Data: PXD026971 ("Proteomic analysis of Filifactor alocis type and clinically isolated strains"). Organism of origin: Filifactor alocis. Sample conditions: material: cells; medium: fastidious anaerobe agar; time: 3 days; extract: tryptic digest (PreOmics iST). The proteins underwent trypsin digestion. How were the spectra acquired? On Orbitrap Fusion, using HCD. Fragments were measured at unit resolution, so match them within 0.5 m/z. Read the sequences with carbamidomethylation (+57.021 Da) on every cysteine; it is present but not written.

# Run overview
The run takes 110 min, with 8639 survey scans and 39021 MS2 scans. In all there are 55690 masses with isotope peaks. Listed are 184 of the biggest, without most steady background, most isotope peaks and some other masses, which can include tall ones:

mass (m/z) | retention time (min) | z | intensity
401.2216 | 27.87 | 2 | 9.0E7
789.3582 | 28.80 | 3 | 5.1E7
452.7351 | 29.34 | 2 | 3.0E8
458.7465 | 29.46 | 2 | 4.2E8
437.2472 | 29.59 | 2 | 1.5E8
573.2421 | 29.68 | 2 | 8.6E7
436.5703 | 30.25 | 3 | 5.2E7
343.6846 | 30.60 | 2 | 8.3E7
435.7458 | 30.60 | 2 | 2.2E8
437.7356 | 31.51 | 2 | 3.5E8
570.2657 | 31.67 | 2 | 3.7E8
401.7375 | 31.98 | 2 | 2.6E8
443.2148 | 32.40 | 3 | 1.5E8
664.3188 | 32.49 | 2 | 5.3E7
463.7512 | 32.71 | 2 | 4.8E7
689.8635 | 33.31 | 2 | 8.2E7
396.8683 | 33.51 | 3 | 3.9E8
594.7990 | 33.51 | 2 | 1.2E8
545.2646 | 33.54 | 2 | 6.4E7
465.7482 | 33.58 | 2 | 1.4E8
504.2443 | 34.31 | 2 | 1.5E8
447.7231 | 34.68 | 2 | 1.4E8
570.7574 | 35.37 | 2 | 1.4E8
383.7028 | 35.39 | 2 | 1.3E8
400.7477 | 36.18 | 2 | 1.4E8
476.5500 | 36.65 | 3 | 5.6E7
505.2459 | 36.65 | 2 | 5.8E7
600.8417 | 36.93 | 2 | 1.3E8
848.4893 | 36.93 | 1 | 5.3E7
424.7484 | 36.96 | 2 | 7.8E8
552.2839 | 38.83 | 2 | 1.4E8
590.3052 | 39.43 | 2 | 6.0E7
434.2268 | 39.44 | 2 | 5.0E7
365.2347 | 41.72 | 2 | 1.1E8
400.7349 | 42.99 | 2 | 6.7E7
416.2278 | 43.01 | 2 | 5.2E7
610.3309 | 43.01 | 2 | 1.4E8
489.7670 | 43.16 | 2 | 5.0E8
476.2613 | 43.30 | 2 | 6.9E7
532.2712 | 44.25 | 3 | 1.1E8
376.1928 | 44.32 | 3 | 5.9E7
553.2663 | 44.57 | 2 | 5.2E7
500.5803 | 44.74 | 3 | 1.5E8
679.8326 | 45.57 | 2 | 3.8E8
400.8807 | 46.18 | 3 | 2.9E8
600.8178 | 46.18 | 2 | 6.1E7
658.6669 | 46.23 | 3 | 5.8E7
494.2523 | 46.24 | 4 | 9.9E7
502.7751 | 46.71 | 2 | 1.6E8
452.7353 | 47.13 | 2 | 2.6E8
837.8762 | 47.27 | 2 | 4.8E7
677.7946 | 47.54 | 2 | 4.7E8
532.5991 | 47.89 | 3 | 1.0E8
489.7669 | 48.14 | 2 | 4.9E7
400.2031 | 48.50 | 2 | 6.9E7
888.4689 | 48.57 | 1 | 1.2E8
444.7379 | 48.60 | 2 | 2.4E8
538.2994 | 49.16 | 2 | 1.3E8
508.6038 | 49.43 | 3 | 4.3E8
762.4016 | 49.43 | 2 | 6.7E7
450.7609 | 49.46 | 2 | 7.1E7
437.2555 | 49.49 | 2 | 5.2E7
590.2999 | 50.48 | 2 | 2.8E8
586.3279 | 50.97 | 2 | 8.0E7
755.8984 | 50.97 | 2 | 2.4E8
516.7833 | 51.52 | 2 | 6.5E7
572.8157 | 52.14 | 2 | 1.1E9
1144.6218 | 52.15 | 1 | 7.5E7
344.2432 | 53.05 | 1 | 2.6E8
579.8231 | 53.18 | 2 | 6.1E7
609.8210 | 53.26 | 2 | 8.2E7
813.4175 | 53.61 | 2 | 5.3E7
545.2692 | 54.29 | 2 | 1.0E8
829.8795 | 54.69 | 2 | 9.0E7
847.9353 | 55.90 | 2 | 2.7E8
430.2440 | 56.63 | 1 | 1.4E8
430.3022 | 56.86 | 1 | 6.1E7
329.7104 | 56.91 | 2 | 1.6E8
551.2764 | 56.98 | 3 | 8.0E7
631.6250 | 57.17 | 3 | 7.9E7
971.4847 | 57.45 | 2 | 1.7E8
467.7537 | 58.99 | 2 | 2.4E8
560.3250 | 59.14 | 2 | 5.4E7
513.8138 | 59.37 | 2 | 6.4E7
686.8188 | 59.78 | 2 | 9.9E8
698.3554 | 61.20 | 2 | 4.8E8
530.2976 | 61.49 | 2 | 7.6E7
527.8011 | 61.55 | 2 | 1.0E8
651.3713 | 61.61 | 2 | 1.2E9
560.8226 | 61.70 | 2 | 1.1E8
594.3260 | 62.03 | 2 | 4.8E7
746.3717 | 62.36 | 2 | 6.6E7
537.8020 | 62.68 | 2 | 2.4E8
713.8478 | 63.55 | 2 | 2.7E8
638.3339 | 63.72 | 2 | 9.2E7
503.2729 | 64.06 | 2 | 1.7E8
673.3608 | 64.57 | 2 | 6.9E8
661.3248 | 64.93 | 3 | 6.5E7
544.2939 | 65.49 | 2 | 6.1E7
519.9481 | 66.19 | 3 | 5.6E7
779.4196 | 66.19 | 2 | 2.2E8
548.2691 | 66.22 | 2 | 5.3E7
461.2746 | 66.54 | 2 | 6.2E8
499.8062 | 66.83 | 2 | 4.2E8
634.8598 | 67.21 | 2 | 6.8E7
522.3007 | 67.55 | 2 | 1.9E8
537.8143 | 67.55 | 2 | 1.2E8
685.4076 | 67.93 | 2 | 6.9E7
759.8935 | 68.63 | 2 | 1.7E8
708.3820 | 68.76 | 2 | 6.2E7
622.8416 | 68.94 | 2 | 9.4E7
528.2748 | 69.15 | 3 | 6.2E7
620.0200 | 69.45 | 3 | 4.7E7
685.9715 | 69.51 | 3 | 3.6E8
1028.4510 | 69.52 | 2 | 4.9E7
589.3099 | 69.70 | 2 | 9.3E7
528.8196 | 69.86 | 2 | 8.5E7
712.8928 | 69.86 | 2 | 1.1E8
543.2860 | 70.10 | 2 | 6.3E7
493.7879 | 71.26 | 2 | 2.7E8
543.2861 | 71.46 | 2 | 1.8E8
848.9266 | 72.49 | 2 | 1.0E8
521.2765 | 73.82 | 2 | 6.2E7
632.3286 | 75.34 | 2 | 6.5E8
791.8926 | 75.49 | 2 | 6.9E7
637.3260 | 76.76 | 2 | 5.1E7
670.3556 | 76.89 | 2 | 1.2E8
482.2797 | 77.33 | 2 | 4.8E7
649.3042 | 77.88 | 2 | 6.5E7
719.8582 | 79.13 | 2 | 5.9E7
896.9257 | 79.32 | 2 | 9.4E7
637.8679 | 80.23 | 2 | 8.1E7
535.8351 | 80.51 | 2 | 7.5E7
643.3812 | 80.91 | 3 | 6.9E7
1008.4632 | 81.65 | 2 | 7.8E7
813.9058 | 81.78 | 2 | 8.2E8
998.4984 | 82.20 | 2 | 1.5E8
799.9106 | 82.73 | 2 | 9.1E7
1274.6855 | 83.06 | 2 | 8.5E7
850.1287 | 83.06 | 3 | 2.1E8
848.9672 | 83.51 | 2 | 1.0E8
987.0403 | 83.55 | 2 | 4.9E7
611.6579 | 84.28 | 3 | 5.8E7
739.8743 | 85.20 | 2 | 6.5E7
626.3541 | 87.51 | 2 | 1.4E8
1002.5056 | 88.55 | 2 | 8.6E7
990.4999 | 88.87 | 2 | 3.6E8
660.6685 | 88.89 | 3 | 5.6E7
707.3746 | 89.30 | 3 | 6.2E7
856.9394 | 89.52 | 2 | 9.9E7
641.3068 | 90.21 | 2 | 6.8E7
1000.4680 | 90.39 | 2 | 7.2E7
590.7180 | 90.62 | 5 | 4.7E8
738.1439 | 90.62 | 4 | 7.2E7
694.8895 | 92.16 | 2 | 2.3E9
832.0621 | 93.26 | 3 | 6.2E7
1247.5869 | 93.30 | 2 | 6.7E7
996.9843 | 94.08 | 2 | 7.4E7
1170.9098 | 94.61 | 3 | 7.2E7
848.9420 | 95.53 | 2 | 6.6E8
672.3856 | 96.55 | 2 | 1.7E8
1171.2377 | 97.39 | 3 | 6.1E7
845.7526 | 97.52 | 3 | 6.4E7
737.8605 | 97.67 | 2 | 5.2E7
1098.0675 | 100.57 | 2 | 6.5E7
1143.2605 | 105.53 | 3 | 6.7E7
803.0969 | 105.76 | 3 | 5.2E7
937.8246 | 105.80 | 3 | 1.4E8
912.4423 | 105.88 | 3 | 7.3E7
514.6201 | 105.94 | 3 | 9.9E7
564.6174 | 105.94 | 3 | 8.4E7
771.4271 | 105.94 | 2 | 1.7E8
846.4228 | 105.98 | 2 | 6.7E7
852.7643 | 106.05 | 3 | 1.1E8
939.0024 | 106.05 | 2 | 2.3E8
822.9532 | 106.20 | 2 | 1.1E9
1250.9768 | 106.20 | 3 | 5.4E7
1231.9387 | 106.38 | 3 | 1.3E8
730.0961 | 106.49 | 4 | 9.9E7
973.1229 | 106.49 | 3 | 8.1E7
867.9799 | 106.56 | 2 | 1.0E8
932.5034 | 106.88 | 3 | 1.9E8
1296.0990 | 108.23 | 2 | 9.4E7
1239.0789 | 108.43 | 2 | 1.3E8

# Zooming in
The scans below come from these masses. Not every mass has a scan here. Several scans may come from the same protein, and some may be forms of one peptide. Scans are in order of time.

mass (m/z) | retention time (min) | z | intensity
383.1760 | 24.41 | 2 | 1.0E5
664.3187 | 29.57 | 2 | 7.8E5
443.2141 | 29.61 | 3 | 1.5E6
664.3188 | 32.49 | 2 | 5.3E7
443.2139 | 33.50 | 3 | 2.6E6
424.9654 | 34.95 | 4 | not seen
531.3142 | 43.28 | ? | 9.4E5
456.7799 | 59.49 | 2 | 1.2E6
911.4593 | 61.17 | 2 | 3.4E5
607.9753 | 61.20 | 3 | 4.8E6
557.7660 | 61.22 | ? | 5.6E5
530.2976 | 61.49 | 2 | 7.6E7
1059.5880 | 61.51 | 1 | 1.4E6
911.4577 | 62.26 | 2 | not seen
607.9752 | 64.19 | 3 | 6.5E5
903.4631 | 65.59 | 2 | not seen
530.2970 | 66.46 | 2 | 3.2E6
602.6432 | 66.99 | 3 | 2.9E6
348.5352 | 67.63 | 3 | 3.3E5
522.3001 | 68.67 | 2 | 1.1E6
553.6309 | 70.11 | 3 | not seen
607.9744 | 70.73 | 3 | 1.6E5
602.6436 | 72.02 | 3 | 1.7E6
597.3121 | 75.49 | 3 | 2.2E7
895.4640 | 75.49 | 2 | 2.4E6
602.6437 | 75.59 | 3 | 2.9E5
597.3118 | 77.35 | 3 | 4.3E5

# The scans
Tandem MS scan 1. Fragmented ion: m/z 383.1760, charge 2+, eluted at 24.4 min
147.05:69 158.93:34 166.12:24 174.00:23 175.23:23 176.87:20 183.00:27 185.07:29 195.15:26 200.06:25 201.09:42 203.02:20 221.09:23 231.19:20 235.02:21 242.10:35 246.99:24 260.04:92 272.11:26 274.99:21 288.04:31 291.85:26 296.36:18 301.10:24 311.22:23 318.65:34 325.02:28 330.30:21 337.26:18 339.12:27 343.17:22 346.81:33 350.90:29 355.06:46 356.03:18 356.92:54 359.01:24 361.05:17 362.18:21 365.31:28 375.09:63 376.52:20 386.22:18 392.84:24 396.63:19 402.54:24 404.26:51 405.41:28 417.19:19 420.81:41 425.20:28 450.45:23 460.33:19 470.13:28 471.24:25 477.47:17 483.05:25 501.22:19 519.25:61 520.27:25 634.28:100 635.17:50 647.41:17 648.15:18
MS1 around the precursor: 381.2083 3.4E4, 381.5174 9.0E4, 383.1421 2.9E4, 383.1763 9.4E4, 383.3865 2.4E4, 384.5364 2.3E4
Labelled peaks:
y1	147.05
y4	404.26
y5	519.25
y6	634.28
b2	246.99
b3	362.18
y2-H2O	242.10
y4-H2O	386.22
y5-H2O	501.22
y2 or y5^2	260.04
y5 isotope	520.27
y6 isotope	635.17
Leading candidate: MDDGSLK - very strong
Protein: Glutamate dehydrogenase (gluD, D6GU59)

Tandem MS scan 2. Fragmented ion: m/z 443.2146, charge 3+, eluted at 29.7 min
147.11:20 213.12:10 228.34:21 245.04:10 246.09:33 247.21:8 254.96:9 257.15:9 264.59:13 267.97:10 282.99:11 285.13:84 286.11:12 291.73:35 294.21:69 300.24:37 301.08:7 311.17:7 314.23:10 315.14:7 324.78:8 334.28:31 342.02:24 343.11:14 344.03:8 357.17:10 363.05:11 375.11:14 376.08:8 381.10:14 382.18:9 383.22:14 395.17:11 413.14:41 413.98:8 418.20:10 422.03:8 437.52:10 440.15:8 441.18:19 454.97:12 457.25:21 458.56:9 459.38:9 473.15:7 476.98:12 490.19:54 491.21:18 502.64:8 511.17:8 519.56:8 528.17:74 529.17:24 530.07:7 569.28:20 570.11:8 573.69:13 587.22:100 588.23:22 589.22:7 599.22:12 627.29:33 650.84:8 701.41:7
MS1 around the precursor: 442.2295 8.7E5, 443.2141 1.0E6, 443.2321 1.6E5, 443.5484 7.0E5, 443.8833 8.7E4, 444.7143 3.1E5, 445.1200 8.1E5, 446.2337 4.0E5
Labelled peaks:
y1	147.11
y2	246.09
y3	375.11
y4	490.19
y5	587.22
y5^2	294.21
y6	701.41
b2	285.13
b3	413.14
b4	528.17
b4^2	264.59
b5	627.29
b5^2	314.23
y3-H2O	357.17
y4-NH3	473.15
b3-H2O	395.17
b4-NH3	511.17
b3 isotope	413.98
y4 isotope	491.21
b4 isotope	529.17
y5 isotope	588.23
Leading candidate: FHQDVNPDEVK - very strong
Protein: Glutamate dehydrogenase (gluD, D6GU59)

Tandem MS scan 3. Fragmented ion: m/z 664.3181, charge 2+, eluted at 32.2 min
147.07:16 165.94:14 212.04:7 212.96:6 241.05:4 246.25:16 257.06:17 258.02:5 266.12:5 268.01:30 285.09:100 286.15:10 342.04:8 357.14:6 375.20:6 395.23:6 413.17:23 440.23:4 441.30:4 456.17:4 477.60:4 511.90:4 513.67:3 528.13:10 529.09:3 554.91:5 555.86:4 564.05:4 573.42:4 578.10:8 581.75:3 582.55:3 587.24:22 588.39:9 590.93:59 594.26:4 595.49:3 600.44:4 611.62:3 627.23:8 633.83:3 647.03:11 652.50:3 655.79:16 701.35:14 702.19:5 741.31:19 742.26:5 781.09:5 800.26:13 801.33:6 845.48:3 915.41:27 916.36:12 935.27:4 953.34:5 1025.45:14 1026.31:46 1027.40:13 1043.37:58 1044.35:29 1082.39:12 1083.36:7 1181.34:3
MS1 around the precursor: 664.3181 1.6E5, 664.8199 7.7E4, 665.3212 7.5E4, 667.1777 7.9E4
Same neutral mass as scan 2, in a different charge state, but 3 min later. Recurring here: scan 2's b3, b4, b5, y1, y2, y3, y5 and y6.
Labelled peaks:
y1	147.07
y2	246.25
y3	375.20
y5	587.24
y6	701.35
y7	800.26
y8	915.41
y9	1043.37
y10^2	590.93
b2	285.09
b3	413.17
b4	528.13
b5	627.23
b6	741.31
b8	953.34
b9	1082.39
b10	1181.34
y3-H2O	357.14
y9-H2O	1025.45
b3-H2O	395.23
b8-H2O	935.27
a2	257.06
b4 isotope	529.09
y5 isotope	588.39
y6 isotope	702.19
b6 isotope	742.26
y7 isotope	801.33
y8 isotope	916.36
y9 isotope	1044.35
b9 isotope	1083.36
Leading candidate: FHQDVNPDEVK - very strong
Protein: Glutamate dehydrogenase (gluD, D6GU59)

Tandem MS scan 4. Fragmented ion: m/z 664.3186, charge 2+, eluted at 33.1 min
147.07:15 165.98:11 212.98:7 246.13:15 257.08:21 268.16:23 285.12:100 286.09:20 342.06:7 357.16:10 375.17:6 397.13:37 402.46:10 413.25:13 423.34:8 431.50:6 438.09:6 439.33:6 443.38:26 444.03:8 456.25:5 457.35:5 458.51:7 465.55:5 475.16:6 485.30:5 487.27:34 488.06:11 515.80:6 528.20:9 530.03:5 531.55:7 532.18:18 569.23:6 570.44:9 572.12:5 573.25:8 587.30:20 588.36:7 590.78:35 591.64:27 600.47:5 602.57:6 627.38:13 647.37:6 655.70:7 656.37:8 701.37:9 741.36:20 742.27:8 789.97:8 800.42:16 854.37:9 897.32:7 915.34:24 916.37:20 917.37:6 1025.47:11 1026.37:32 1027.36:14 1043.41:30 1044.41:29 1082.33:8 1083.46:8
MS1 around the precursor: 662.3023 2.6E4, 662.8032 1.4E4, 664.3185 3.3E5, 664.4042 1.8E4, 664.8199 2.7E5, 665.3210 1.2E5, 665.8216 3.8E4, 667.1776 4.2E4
The same neutral mass as scan 2, in a different charge state, but 3 min later. The peaks in common include that scan's b3, b4, b5, y1, y2, y3, y5 and y6.
Labelled peaks:
y1	147.07
y2	246.13
y3	375.17
y5	587.30
y6	701.37
y7	800.42
y8	915.34
y9	1043.41
y10^2	590.78
b2	285.12
b3	413.25
b4	528.20
b5	627.38
b6	741.36
b9	1082.33
y3-H2O	357.16
y5-H2O	569.23
y9-H2O	1025.47
a2	257.08
y5 isotope	588.36
b6 isotope	742.27
Leading candidate: FHQDVNPDEVK - very strong
Protein: Glutamate dehydrogenase (gluD, D6GU59)

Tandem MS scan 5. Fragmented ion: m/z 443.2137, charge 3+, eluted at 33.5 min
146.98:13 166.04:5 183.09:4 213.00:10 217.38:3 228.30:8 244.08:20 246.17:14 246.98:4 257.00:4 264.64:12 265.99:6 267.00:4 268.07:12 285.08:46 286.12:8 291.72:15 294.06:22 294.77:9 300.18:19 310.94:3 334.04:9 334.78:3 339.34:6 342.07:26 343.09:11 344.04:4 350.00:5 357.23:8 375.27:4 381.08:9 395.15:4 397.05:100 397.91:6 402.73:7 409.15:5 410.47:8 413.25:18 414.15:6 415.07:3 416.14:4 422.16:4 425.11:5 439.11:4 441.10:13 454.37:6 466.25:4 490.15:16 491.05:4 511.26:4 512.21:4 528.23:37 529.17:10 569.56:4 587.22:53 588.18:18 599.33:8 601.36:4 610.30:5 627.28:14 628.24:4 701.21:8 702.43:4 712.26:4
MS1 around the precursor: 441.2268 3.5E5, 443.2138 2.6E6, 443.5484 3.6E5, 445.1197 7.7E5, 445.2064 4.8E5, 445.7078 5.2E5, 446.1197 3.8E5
The same neutral mass as scan 3, in a different charge state. Shared peaks include scan 3's b2, b3, b4, b5, y1, y2, y3 and y5.
Labelled peaks:
y1	146.98
y2	246.17
y3	375.27
y4	490.15
y5	587.22
y5^2	294.06
b2	285.08
b3	413.25
b4	528.23
b4^2	264.64
b5	627.28
y3-H2O	357.23
b3-H2O	395.15
b3 isotope	414.15
y4 isotope	491.05
b4 isotope	529.17
y5 isotope	588.18
b5 isotope	628.24
Leading candidate: FHQDVNPDEVK - very strong
Protein: Glutamate dehydrogenase (gluD, D6GU59)

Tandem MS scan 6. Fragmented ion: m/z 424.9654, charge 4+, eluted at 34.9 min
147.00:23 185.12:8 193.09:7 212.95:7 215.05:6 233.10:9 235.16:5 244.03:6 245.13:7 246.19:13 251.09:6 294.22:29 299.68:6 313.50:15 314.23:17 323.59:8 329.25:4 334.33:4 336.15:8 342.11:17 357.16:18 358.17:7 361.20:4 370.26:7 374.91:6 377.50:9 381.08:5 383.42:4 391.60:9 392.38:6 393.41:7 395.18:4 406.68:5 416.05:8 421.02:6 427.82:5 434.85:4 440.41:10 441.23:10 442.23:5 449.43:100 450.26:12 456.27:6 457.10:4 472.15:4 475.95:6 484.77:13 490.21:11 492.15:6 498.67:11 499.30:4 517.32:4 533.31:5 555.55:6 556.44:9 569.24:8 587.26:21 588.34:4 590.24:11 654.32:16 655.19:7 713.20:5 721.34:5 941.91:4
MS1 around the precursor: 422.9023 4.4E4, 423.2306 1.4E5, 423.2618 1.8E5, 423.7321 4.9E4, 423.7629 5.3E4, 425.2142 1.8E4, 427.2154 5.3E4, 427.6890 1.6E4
Against scan 4, this peptide measures about 369.21 Da heavier. Shared peaks include scan 4's y1, y2 and y5. Shifted by that mass: that scan's b2 to 654.32 (b6 here).
Labelled peaks:
y1	147.00
y2	246.19
y4	490.21
y5	587.26
b4	370.26
b5	517.32
b6	654.32
b8^2	449.43
b9^2	498.67
b13^3	484.77
y3-H2O	357.16
y5-H2O	569.24
b8-H2O^2	440.41
b7^2 or y7-H2O^2	391.60
y5 isotope	588.34
b6 isotope	655.19
Leading candidate: GGVRFHQDVNPDEVK - very strong
Protein: Glutamate dehydrogenase (gluD, D6GU59)

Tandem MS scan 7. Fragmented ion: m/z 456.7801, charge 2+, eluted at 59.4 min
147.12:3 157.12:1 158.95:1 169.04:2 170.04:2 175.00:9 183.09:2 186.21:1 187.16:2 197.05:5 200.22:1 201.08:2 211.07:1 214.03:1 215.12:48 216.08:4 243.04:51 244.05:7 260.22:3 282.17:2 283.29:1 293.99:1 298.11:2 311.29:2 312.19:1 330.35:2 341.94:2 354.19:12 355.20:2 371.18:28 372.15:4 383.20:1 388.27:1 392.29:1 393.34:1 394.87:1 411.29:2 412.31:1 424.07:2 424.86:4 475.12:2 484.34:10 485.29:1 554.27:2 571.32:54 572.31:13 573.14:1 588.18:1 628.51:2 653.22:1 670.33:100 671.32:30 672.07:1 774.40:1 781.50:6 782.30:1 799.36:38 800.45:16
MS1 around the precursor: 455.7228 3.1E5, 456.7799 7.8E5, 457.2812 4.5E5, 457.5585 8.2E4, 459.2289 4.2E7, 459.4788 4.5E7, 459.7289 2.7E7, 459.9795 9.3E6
Labelled peaks:
y1	175.00
y3	371.18
y4	484.34
y5	571.32
y6	670.33
y7	799.36
b2	243.04
y3-NH3	354.19
y7-H2O	781.50
a2	215.12
y3-NH3 isotope	355.20
y3 isotope	372.15
y4 isotope	485.29
y5 isotope	572.31
y6 isotope	671.32
y7-H2O isotope	782.30
y7 isotope	800.45
Leading candidate: IEVSIPVR - very strong
Protein: Glutamate dehydrogenase (gluD, D6GU59)

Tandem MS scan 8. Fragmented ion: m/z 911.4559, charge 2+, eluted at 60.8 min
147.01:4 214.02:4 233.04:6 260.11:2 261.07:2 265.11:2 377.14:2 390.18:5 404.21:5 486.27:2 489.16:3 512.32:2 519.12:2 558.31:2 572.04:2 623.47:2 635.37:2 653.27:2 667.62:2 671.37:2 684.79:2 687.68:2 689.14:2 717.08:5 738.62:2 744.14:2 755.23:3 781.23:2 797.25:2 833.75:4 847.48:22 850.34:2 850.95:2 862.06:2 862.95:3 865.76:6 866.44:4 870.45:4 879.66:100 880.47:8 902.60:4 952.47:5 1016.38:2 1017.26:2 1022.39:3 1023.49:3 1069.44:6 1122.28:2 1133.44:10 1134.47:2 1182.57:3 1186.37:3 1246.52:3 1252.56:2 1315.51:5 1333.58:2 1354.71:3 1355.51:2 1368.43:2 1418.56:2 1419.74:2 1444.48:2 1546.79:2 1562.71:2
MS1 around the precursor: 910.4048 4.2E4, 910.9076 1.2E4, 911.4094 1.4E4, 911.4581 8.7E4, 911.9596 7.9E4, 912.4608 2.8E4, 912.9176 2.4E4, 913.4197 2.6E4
Relative to scan 1, this peptide measures about 1056.56 Da heavier. Shared peaks include that scan's y1, y4 and y5. Shifted by that mass: scan 1's b3 to 1418.56 (b12 here).
Labelled peaks:
y1	147.01
y2	260.11
y4	404.21
y5	519.12
y7	781.23
y10	1133.44
y11	1246.52
y12	1333.58
y13^2	717.08
b2	261.07
b3	390.18
b4	489.16
b6	689.14
b12	1418.56
b14	1562.71
y12-H2O	1315.51
b6-H2O	671.37
b9-H2O	1023.49
a2	233.04
precursor-H2O^2	902.60
y10 isotope	1134.47
Leading candidate: M[+15.9949]IEVSIPVRM[+15.9949]DDGSLK - very strong
Protein: Glutamate dehydrogenase (gluD, D6GU59)

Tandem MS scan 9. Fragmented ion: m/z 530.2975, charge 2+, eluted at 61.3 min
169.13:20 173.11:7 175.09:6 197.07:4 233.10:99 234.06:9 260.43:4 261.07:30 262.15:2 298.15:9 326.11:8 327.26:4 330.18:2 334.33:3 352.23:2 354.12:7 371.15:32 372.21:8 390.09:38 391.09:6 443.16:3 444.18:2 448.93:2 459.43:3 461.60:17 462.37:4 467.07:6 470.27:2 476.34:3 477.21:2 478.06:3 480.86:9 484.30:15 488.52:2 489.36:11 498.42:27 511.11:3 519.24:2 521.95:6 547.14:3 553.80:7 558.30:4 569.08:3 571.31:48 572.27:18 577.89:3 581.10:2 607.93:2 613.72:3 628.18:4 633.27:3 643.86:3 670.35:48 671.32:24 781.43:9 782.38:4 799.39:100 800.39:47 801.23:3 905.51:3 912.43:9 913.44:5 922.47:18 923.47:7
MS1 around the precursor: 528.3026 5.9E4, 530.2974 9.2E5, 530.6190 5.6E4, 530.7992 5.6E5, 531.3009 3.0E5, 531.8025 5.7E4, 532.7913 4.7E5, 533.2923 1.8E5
Against scan 8, the neutral mass is about 762.32 Da lighter. Recurring here: scan 8's b2, b3 and b4. Moved by the same mass: that scan's y10 to 371.15 (y3 here), y11 to 484.30 (y4 here), y12 to 571.31 (y5 here).
Labelled peaks:
y1	175.09
y3	371.15
y4	484.30
y5	571.31
y6	670.35
y7	799.39
y8	912.43
b2	261.07
b3	390.09
b4	489.36
y3-NH3	354.12
y7-H2O	781.43
a2	233.10
b3 isotope	391.09
y5 isotope	572.27
y7 isotope	800.39
y8 isotope	913.44
Leading candidate: M[+15.9949]IEVSIPVR - very strong
Protein: Glutamate dehydrogenase (gluD, D6GU59)

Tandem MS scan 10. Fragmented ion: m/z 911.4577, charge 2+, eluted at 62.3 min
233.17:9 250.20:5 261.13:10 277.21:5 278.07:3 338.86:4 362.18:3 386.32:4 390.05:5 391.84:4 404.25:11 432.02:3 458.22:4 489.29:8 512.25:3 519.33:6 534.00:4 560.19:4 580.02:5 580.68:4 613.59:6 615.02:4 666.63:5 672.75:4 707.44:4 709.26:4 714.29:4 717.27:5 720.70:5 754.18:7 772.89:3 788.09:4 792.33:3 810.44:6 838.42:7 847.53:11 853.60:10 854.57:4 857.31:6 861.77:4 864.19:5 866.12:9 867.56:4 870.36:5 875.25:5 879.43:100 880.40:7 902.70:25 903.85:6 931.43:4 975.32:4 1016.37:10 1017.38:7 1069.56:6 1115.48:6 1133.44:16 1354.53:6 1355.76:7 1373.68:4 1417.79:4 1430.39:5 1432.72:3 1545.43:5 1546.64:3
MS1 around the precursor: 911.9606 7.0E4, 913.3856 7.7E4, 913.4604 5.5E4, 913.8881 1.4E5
The same precursor as scan 8. Shared peaks include that scan's b2, b3, b4, y4, y5 and y10.
Labelled peaks:
y4	404.25
y5	519.33
y10	1133.44
y13	1432.72
b2	261.13
b3	390.05
b4	489.29
y4-H2O	386.32
y10-H2O	1115.48
b8-H2O	867.56
a2	233.17
a3	362.18
precursor-H2O^2	902.70
Leading candidate: M[+15.9949]IEVSIPVRM[+15.9949]DDGSLK - strong
Protein: Glutamate dehydrogenase (gluD, D6GU59)

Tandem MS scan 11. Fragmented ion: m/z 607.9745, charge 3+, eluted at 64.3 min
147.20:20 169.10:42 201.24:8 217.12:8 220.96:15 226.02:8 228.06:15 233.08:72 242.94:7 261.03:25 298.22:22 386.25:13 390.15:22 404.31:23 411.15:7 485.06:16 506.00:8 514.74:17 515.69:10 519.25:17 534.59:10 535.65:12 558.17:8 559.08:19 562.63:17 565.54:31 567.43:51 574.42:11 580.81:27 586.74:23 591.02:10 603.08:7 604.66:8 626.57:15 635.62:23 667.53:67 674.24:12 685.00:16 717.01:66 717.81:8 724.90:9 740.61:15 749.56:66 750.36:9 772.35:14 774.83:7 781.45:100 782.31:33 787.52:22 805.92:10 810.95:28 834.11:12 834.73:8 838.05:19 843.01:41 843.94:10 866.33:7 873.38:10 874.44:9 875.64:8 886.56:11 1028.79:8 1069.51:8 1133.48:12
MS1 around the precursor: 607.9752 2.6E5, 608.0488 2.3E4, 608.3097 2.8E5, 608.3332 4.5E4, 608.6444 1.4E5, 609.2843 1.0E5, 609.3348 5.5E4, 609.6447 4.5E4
Same neutral mass as scan 10, in a different charge state, but 2 min later. The peaks in common include that scan's b2, b3, y4, y5 and y10.
Labelled peaks:
y1	147.20
y4	404.31
y5	519.25
y10	1133.48
y10^2	567.43
y12^2	667.53
y13^2	717.01
y15^2	838.05
b2	261.03
b3	390.15
y4-H2O	386.25
a2	233.08
y7 or y14^2	781.45
Leading candidate: M[+15.9949]IEVSIPVRM[+15.9949]DDGSLK - very strong
Protein: Glutamate dehydrogenase (gluD, D6GU59)

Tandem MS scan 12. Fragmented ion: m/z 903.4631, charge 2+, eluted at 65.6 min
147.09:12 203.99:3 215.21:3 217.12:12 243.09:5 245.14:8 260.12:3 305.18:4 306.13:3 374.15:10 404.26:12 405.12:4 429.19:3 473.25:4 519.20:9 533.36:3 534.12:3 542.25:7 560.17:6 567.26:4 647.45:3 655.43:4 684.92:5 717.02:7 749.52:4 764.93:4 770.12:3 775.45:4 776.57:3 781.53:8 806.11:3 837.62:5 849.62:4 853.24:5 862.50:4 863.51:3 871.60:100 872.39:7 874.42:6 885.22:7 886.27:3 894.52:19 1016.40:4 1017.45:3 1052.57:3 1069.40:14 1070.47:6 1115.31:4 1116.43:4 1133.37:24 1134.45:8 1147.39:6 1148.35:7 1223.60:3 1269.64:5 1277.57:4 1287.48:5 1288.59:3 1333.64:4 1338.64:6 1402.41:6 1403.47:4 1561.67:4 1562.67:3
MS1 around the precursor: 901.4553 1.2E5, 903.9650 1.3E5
Compared with scan 8, the neutral mass is about 15.99 Da lighter. Recurring here: scan 8's y1, y2, y4, y5, y10, y12 and y13^2. Shifted by that mass: scan 8's b2 to 245.14, b3 to 374.15, b4 to 473.25.
Labelled peaks:
y1	147.09
y2	260.12
y4	404.26
y5	519.20
y10	1133.37
y10^2	567.26
y12	1333.64
y13^2	717.02
y14	1561.67
b2	245.14
b3	374.15
b4	473.25
b5	560.17
b11	1287.48
y2-NH3	243.09
b5-H2O	542.25
b6-H2O	655.43
b11-H2O	1269.64
a2	217.12
precursor-H2O^2	894.52
y4 isotope	405.12
y10 isotope	1134.45
b11 isotope	1288.59
y14 isotope	1562.67
Leading candidate: MIEVSIPVRM[+15.9949]DDGSLK - very strong
Protein: Glutamate dehydrogenase (gluD, D6GU59)

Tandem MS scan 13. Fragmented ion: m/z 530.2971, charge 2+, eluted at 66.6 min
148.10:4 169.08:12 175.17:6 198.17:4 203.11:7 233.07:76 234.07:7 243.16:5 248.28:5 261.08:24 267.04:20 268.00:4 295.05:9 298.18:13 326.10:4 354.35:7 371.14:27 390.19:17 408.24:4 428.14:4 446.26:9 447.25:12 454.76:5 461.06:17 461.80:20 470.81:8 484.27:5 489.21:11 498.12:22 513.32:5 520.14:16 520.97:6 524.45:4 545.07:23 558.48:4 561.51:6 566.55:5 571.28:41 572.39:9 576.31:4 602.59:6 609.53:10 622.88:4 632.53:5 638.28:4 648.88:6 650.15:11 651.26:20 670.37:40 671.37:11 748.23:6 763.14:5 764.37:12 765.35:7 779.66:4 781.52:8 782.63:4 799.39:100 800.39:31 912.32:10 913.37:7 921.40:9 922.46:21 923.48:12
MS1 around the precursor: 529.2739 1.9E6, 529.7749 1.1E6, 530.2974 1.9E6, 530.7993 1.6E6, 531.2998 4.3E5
The same precursor as scan 9, but 5 min later. Recurring here: that scan's b3, b4, y1, y3, y4, y5, y6 and y7.
Labelled peaks:
y1	175.17
y3	371.14
y4	484.27
y5	571.28
y6	670.37
y7	799.39
b2	261.08
b3	390.19
b4	489.21
b5	576.31
b2-H2O	243.16
a2	233.07
y5 isotope	572.39
y6 isotope	671.37
y7 isotope	800.39
Leading candidate: M[+15.9949]IEVSIPVR - very strong
Protein: Glutamate dehydrogenase (gluD, D6GU59)

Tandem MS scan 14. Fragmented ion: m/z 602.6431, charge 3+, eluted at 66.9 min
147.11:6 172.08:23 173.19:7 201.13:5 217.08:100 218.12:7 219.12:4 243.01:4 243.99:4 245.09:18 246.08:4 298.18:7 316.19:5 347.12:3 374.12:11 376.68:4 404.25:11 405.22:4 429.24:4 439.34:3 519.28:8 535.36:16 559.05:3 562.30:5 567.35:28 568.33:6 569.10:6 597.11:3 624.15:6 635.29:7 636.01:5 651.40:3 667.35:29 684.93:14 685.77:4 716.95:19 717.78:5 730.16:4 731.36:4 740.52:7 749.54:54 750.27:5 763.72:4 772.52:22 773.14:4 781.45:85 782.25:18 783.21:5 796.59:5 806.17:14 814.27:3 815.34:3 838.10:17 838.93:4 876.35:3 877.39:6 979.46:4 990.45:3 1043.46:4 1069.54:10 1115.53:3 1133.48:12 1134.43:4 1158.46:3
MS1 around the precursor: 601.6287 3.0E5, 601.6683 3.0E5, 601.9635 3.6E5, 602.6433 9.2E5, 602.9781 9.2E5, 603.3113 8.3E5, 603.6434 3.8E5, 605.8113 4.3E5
Same neutral mass as scan 12, at another charge. Recurring here: scan 12's b2, b3, y1, y4, y5, y10, y10^2 and y13^2.
Labelled peaks:
y1	147.11
y3	347.12
y4	404.25
y5	519.28
y10	1133.48
y10^2	567.35
y12^2	667.35
y13^2	716.95
y15^2	838.10
b2	245.09
b3	374.12
y10-H2O	1115.53
y14-H2O^2	772.52
a2	217.08
y14^2 or y7	781.45
y4 isotope	405.22
y10 isotope	1134.43
Leading candidate: MIEVSIPVRM[+15.9949]DDGSLK - very strong
Protein: Glutamate dehydrogenase (gluD, D6GU59)

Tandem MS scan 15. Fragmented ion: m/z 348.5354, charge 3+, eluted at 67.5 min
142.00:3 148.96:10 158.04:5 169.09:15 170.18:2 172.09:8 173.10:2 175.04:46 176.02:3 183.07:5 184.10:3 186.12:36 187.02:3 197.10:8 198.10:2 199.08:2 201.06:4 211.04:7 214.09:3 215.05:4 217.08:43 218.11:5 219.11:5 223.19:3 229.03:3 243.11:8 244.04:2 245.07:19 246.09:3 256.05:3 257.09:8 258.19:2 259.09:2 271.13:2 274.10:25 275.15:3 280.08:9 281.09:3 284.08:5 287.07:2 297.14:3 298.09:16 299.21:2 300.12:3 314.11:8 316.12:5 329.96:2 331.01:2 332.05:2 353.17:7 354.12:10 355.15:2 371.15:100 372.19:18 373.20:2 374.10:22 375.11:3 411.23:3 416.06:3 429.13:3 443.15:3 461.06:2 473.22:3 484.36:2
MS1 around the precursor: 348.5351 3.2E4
Compared with scan 13, the neutral mass is about 16.00 Da lighter. The peaks in common include scan 13's y1 and y3. Moved by the same mass: that scan's b2 to 245.07, b3 to 374.10, b4 to 473.22.
Labelled peaks:
y1	175.04
y2	274.10
y3	371.15
y3^2	186.12
b2	245.07
b3	374.10
b4	473.22
y3-NH3	354.12
a2	217.08
y3-NH3 isotope	355.15
y3 isotope	372.19
b3 isotope	375.11
Leading candidate: MIEVSIPVR - very strong
Protein: Glutamate dehydrogenase (gluD, D6GU59)

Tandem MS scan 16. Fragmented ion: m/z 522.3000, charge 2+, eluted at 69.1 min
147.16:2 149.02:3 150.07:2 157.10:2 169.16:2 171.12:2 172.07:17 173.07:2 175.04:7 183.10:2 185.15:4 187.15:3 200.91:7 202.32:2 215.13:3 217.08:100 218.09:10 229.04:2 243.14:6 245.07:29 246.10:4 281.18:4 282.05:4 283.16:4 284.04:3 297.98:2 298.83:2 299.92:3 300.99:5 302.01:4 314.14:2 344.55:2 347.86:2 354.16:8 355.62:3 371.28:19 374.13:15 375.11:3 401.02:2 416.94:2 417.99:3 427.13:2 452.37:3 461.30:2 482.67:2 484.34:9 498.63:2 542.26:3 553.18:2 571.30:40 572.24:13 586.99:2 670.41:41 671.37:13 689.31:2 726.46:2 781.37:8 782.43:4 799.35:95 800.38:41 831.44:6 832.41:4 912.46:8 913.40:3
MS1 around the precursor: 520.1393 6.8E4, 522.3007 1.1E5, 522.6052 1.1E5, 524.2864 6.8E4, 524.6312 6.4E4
The same neutral mass as scan 15, at another charge, but 2 min later. Recurring here: that scan's b2, b3, y1 and y3.
Labelled peaks:
y1	175.04
y3	371.28
y4	484.34
y5	571.30
y6	670.41
y7	799.35
y8	912.46
b2	245.07
b3	374.13
y1-H2O	157.10
y3-NH3	354.16
y7-H2O	781.37
b5-H2O	542.26
a2	217.08
b3 isotope	375.11
y5 isotope	572.24
y6 isotope	671.37
y7 isotope	800.38
y8 isotope	913.40
Leading candidate: MIEVSIPVR - very strong
Protein: Glutamate dehydrogenase (gluD, D6GU59)

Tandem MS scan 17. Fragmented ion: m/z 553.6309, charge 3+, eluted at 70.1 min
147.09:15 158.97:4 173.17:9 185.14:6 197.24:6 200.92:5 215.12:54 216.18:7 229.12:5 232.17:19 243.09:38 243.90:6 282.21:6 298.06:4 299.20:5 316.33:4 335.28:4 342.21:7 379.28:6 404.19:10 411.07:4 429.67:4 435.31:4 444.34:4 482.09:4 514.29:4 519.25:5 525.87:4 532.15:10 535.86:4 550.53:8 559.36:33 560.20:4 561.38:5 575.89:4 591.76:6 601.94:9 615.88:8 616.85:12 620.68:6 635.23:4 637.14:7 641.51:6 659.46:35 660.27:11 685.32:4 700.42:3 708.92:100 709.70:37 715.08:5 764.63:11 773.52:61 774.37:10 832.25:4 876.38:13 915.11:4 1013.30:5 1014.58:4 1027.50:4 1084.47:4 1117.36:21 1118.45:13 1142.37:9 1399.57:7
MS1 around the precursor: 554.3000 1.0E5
Relative to scan 1, this peptide measures about 893.53 Da heavier. The peaks in common include scan 1's y1, y4 and y5.
Labelled peaks:
y1	147.09
y4	404.19
y5	519.25
y10^2	559.36
y11^2	615.88
y12^2	659.46
y13^2	708.92
y14^2	773.52
b2	243.09
b3	342.21
b13	1399.57
y10-H2O^2	550.53
y14-H2O^2	764.63
a2	215.12
a5	514.29
Leading candidate: IEVSIPVRMDDGSLK - very strong
Protein: Glutamate dehydrogenase (gluD, D6GU59)

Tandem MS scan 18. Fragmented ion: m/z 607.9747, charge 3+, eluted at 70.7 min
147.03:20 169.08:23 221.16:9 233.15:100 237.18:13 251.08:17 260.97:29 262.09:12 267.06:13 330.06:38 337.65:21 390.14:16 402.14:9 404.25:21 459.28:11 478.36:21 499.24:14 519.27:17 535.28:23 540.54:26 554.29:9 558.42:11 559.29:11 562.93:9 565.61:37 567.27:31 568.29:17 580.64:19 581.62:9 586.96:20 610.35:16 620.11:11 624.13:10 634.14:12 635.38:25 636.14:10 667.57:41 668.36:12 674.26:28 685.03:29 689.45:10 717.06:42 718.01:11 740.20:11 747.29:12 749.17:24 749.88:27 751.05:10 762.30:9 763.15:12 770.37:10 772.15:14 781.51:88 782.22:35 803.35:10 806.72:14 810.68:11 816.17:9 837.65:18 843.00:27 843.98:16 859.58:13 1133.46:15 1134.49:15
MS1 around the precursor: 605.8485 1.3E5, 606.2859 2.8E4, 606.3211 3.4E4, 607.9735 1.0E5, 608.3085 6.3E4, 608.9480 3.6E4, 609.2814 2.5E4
Same precursor as scan 11, but 6 min later. Recurring here: scan 11's b3, y1, y4, y5, y10, y10^2, y12^2 and y13^2.
Labelled peaks:
y1	147.03
y4	404.25
y5	519.27
y6	634.14
y10	1133.46
y10^2	567.27
y11^2	624.13
y12^2	667.57
y13^2	717.06
b2	260.97
b3	390.14
b6	689.45
b14^2	782.22
a2	233.15
y14^2 or y7	781.51
Leading candidate: M[+15.9949]IEVSIPVRM[+15.9949]DDGSLK - very strong
Protein: Glutamate dehydrogenase (gluD, D6GU59)

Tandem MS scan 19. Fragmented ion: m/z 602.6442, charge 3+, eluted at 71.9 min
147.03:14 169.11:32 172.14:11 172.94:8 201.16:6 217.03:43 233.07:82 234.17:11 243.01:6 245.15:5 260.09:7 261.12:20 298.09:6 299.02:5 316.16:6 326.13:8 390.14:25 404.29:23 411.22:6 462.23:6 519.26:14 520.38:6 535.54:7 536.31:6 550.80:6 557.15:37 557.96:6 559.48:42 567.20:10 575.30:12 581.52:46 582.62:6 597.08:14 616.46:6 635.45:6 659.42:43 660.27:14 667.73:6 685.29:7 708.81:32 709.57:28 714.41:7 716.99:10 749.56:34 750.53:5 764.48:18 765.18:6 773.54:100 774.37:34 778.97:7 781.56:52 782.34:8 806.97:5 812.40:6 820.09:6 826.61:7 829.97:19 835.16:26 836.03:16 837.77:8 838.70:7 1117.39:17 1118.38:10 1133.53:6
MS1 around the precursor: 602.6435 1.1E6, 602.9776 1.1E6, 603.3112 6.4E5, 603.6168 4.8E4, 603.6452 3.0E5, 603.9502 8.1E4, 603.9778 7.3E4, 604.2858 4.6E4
The same neutral mass as scan 12, in a different charge state, but 6 min later. A modification may sit on another residue here, which would move the fragments between the two sites. Recurring here: that scan's y1, y4 and y5.
Labelled peaks:
y1	147.03
y4	404.29
y5	519.26
y10^2	559.48
y12^2	659.42
y13^2	708.81
y14^2	773.54
y15^2	829.97
b2	261.12
b3	390.14
y14-H2O^2	764.48
b11-H2O^2	635.45
a2	233.07
y5 isotope	520.38
Leading candidate: M[+15.9949]IEVSIPVRMDDGSLK - very strong
Protein: Glutamate dehydrogenase (gluD, D6GU59)

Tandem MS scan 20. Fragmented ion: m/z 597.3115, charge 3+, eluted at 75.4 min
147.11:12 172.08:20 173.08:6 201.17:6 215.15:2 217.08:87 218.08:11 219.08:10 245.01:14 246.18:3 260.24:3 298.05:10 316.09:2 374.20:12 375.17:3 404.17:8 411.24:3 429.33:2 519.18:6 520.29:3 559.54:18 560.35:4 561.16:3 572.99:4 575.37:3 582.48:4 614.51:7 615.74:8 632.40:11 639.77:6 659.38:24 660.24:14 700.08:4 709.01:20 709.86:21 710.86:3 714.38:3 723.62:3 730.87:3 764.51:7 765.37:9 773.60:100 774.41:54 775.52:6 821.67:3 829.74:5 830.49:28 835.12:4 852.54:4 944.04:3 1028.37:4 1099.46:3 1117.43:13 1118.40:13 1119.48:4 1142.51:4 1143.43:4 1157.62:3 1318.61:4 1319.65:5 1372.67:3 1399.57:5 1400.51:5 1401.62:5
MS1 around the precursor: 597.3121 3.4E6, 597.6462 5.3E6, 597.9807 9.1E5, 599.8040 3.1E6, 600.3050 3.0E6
Compared with scan 14, the neutral mass is about 15.99 Da lighter. The peaks in common include that scan's b2, b3, y1, y4 and y5. Shifted by that mass, divided by the ion's charge: that scan's y10 to 1117.43, y10^2 to 559.54, y12^2 to 659.38, y13^2 to 709.01.
Labelled peaks:
y1	147.11
y4	404.17
y5	519.18
y7	765.37
y10	1117.43
y10^2	559.54
y11^2	615.74
y12^2	659.38
y13^2	709.01
y14^2	773.60
b2	245.01
b3	374.20
a2	217.08
b3 isotope	375.17
Leading candidate: MIEVSIPVRMDDGSLK - very strong
Protein: Glutamate dehydrogenase (gluD, D6GU59)

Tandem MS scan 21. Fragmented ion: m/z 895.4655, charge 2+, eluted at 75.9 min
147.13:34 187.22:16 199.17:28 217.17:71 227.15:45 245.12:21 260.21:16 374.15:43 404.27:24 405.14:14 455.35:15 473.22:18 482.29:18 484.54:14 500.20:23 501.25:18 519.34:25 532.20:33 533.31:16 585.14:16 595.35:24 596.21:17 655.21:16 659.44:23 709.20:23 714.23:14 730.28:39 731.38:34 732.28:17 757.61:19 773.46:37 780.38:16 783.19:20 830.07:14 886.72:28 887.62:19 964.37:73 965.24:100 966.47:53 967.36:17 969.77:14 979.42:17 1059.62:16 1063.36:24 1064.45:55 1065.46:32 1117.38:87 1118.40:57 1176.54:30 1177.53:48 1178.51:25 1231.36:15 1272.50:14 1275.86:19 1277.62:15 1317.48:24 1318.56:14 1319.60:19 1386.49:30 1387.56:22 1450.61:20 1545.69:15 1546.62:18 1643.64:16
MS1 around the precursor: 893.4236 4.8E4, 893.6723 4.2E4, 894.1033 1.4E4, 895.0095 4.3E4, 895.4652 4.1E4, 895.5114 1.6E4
Same neutral mass as scan 20, at another charge and at about the same time. Shared peaks include that scan's b2, b3, y1, y4, y5, y10, y12^2 and y14^2.
Labelled peaks:
y1	147.13
y2	260.21
y4	404.27
y5	519.34
y10	1117.38
y12^2	659.44
y14	1545.69
y14^2	773.46
y15^2	830.07
b2	245.12
b3	374.15
b4	473.22
b2-H2O	227.15
b4-H2O	455.35
a2	217.17
a5	532.20
precursor-H2O^2	886.72
y10 isotope	1118.40
y14 isotope	1546.62
Leading candidate: MIEVSIPVRMDDGSLK - very strong
Protein: Glutamate dehydrogenase (gluD, D6GU59)

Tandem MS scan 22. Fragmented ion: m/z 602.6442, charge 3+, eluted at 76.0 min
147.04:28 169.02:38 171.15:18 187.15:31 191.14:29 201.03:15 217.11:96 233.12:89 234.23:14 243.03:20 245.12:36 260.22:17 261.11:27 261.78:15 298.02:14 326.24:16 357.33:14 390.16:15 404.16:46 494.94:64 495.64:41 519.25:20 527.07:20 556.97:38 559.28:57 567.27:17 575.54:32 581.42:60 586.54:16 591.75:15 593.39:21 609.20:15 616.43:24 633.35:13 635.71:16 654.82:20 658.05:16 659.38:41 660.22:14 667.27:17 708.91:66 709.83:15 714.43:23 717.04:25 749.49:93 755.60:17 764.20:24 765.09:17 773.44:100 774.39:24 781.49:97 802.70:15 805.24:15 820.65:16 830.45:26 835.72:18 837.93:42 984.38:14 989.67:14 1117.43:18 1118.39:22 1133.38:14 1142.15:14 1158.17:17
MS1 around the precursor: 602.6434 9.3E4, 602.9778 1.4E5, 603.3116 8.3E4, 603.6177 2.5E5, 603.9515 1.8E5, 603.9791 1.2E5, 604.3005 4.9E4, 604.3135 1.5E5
The same precursor as scan 19, but 4 min later. Shared peaks include that scan's b3, y1, y4, y5, y10^2, y12^2, y13^2 and y14^2.
Labelled peaks:
y1	147.04
y2	260.22
y4	404.16
y5	519.25
y10	1117.43
y10^2	559.28
y12^2	659.38
y13^2	708.91
y14^2	773.44
b2	261.11
b3	390.16
a2	233.12
b2-H2O or y2-NH3	243.03
Leading candidate: M[+15.9949]IEVSIPVRMDDGSLK - very strong
Protein: Glutamate dehydrogenase (gluD, D6GU59)

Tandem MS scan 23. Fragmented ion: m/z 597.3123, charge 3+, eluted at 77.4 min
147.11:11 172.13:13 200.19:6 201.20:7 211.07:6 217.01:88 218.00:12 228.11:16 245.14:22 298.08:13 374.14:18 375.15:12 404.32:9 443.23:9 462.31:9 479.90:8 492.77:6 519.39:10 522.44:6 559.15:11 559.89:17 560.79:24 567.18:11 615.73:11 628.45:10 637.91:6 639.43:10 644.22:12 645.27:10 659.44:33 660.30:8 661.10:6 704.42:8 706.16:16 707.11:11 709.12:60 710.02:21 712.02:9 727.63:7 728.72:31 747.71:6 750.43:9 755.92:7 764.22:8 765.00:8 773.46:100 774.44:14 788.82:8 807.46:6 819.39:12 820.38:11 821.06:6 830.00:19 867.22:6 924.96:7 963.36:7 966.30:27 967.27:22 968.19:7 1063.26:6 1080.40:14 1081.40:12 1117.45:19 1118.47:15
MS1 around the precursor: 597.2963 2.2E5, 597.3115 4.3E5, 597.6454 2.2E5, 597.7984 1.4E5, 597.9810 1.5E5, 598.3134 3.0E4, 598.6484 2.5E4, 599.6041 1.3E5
The same neutral mass as scan 21, in a different charge state. Recurring here: scan 21's b3, y1, y4, y5, y10, y12^2, y14^2 and y15^2.
Labelled peaks:
y1	147.11
y4	404.32
y5	519.39
y10	1117.45
y10^2	559.15
y11^2	615.73
y12^2	659.44
y13^2	709.12
y14^2	773.46
y15^2	830.00
b2	245.14
b3	374.14
y15-H2O^2	821.06
a2	217.01
y10 isotope	1118.47
Leading candidate: MIEVSIPVRMDDGSLK - very strong
Protein: Glutamate dehydrogenase (gluD, D6GU59)

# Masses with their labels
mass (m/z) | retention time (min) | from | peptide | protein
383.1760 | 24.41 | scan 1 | MDDGSLK | gluD
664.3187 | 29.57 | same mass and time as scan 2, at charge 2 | FHQDVNPDEVK | gluD
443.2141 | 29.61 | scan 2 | FHQDVNPDEVK | gluD
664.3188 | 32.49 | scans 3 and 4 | FHQDVNPDEVK | gluD
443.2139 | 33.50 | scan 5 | FHQDVNPDEVK | gluD
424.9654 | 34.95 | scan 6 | GGVRFHQDVNPDEVK | gluD
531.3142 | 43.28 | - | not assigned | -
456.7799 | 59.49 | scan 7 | IEVSIPVR | gluD
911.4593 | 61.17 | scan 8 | M[+15.9949]IEVSIPVRM[+15.9949]DDGSLK | gluD
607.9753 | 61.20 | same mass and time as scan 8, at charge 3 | M[+15.9949]IEVSIPVRM[+15.9949]DDGSLK | gluD
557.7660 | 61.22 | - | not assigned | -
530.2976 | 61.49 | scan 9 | M[+15.9949]IEVSIPVR | gluD
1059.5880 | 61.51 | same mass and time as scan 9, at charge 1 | M[+15.9949]IEVSIPVR | gluD
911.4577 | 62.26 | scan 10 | M[+15.9949]IEVSIPVRM[+15.9949]DDGSLK | gluD
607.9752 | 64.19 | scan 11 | M[+15.9949]IEVSIPVRM[+15.9949]DDGSLK | gluD
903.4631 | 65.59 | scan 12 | MIEVSIPVRM[+15.9949]DDGSLK | gluD
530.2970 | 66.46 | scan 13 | M[+15.9949]IEVSIPVR | gluD
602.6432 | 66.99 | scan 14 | MIEVSIPVRM[+15.9949]DDGSLK | gluD
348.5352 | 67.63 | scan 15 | MIEVSIPVR | gluD
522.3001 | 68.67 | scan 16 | MIEVSIPVR | gluD
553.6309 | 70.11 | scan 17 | IEVSIPVRMDDGSLK | gluD
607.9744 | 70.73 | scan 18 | M[+15.9949]IEVSIPVRM[+15.9949]DDGSLK | gluD
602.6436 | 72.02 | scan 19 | M[+15.9949]IEVSIPVRMDDGSLK | gluD
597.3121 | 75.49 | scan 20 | MIEVSIPVRMDDGSLK | gluD
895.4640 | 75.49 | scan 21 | MIEVSIPVRMDDGSLK | gluD
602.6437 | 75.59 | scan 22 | M[+15.9949]IEVSIPVRMDDGSLK | gluD
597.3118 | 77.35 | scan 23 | MIEVSIPVRMDDGSLK | gluD

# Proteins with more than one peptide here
- Scans 1, 2, 3, 4, 5, 6, 7, 8, 9, 10, 11, 12, 13, 14, 15, 16, 17, 18, 19, 20, 21, 22 and 23: 7 peptides of Glutamate dehydrogenase (gluD, D6GU59). These scans cover residues 38-53 and 71-85 of its 423 residues.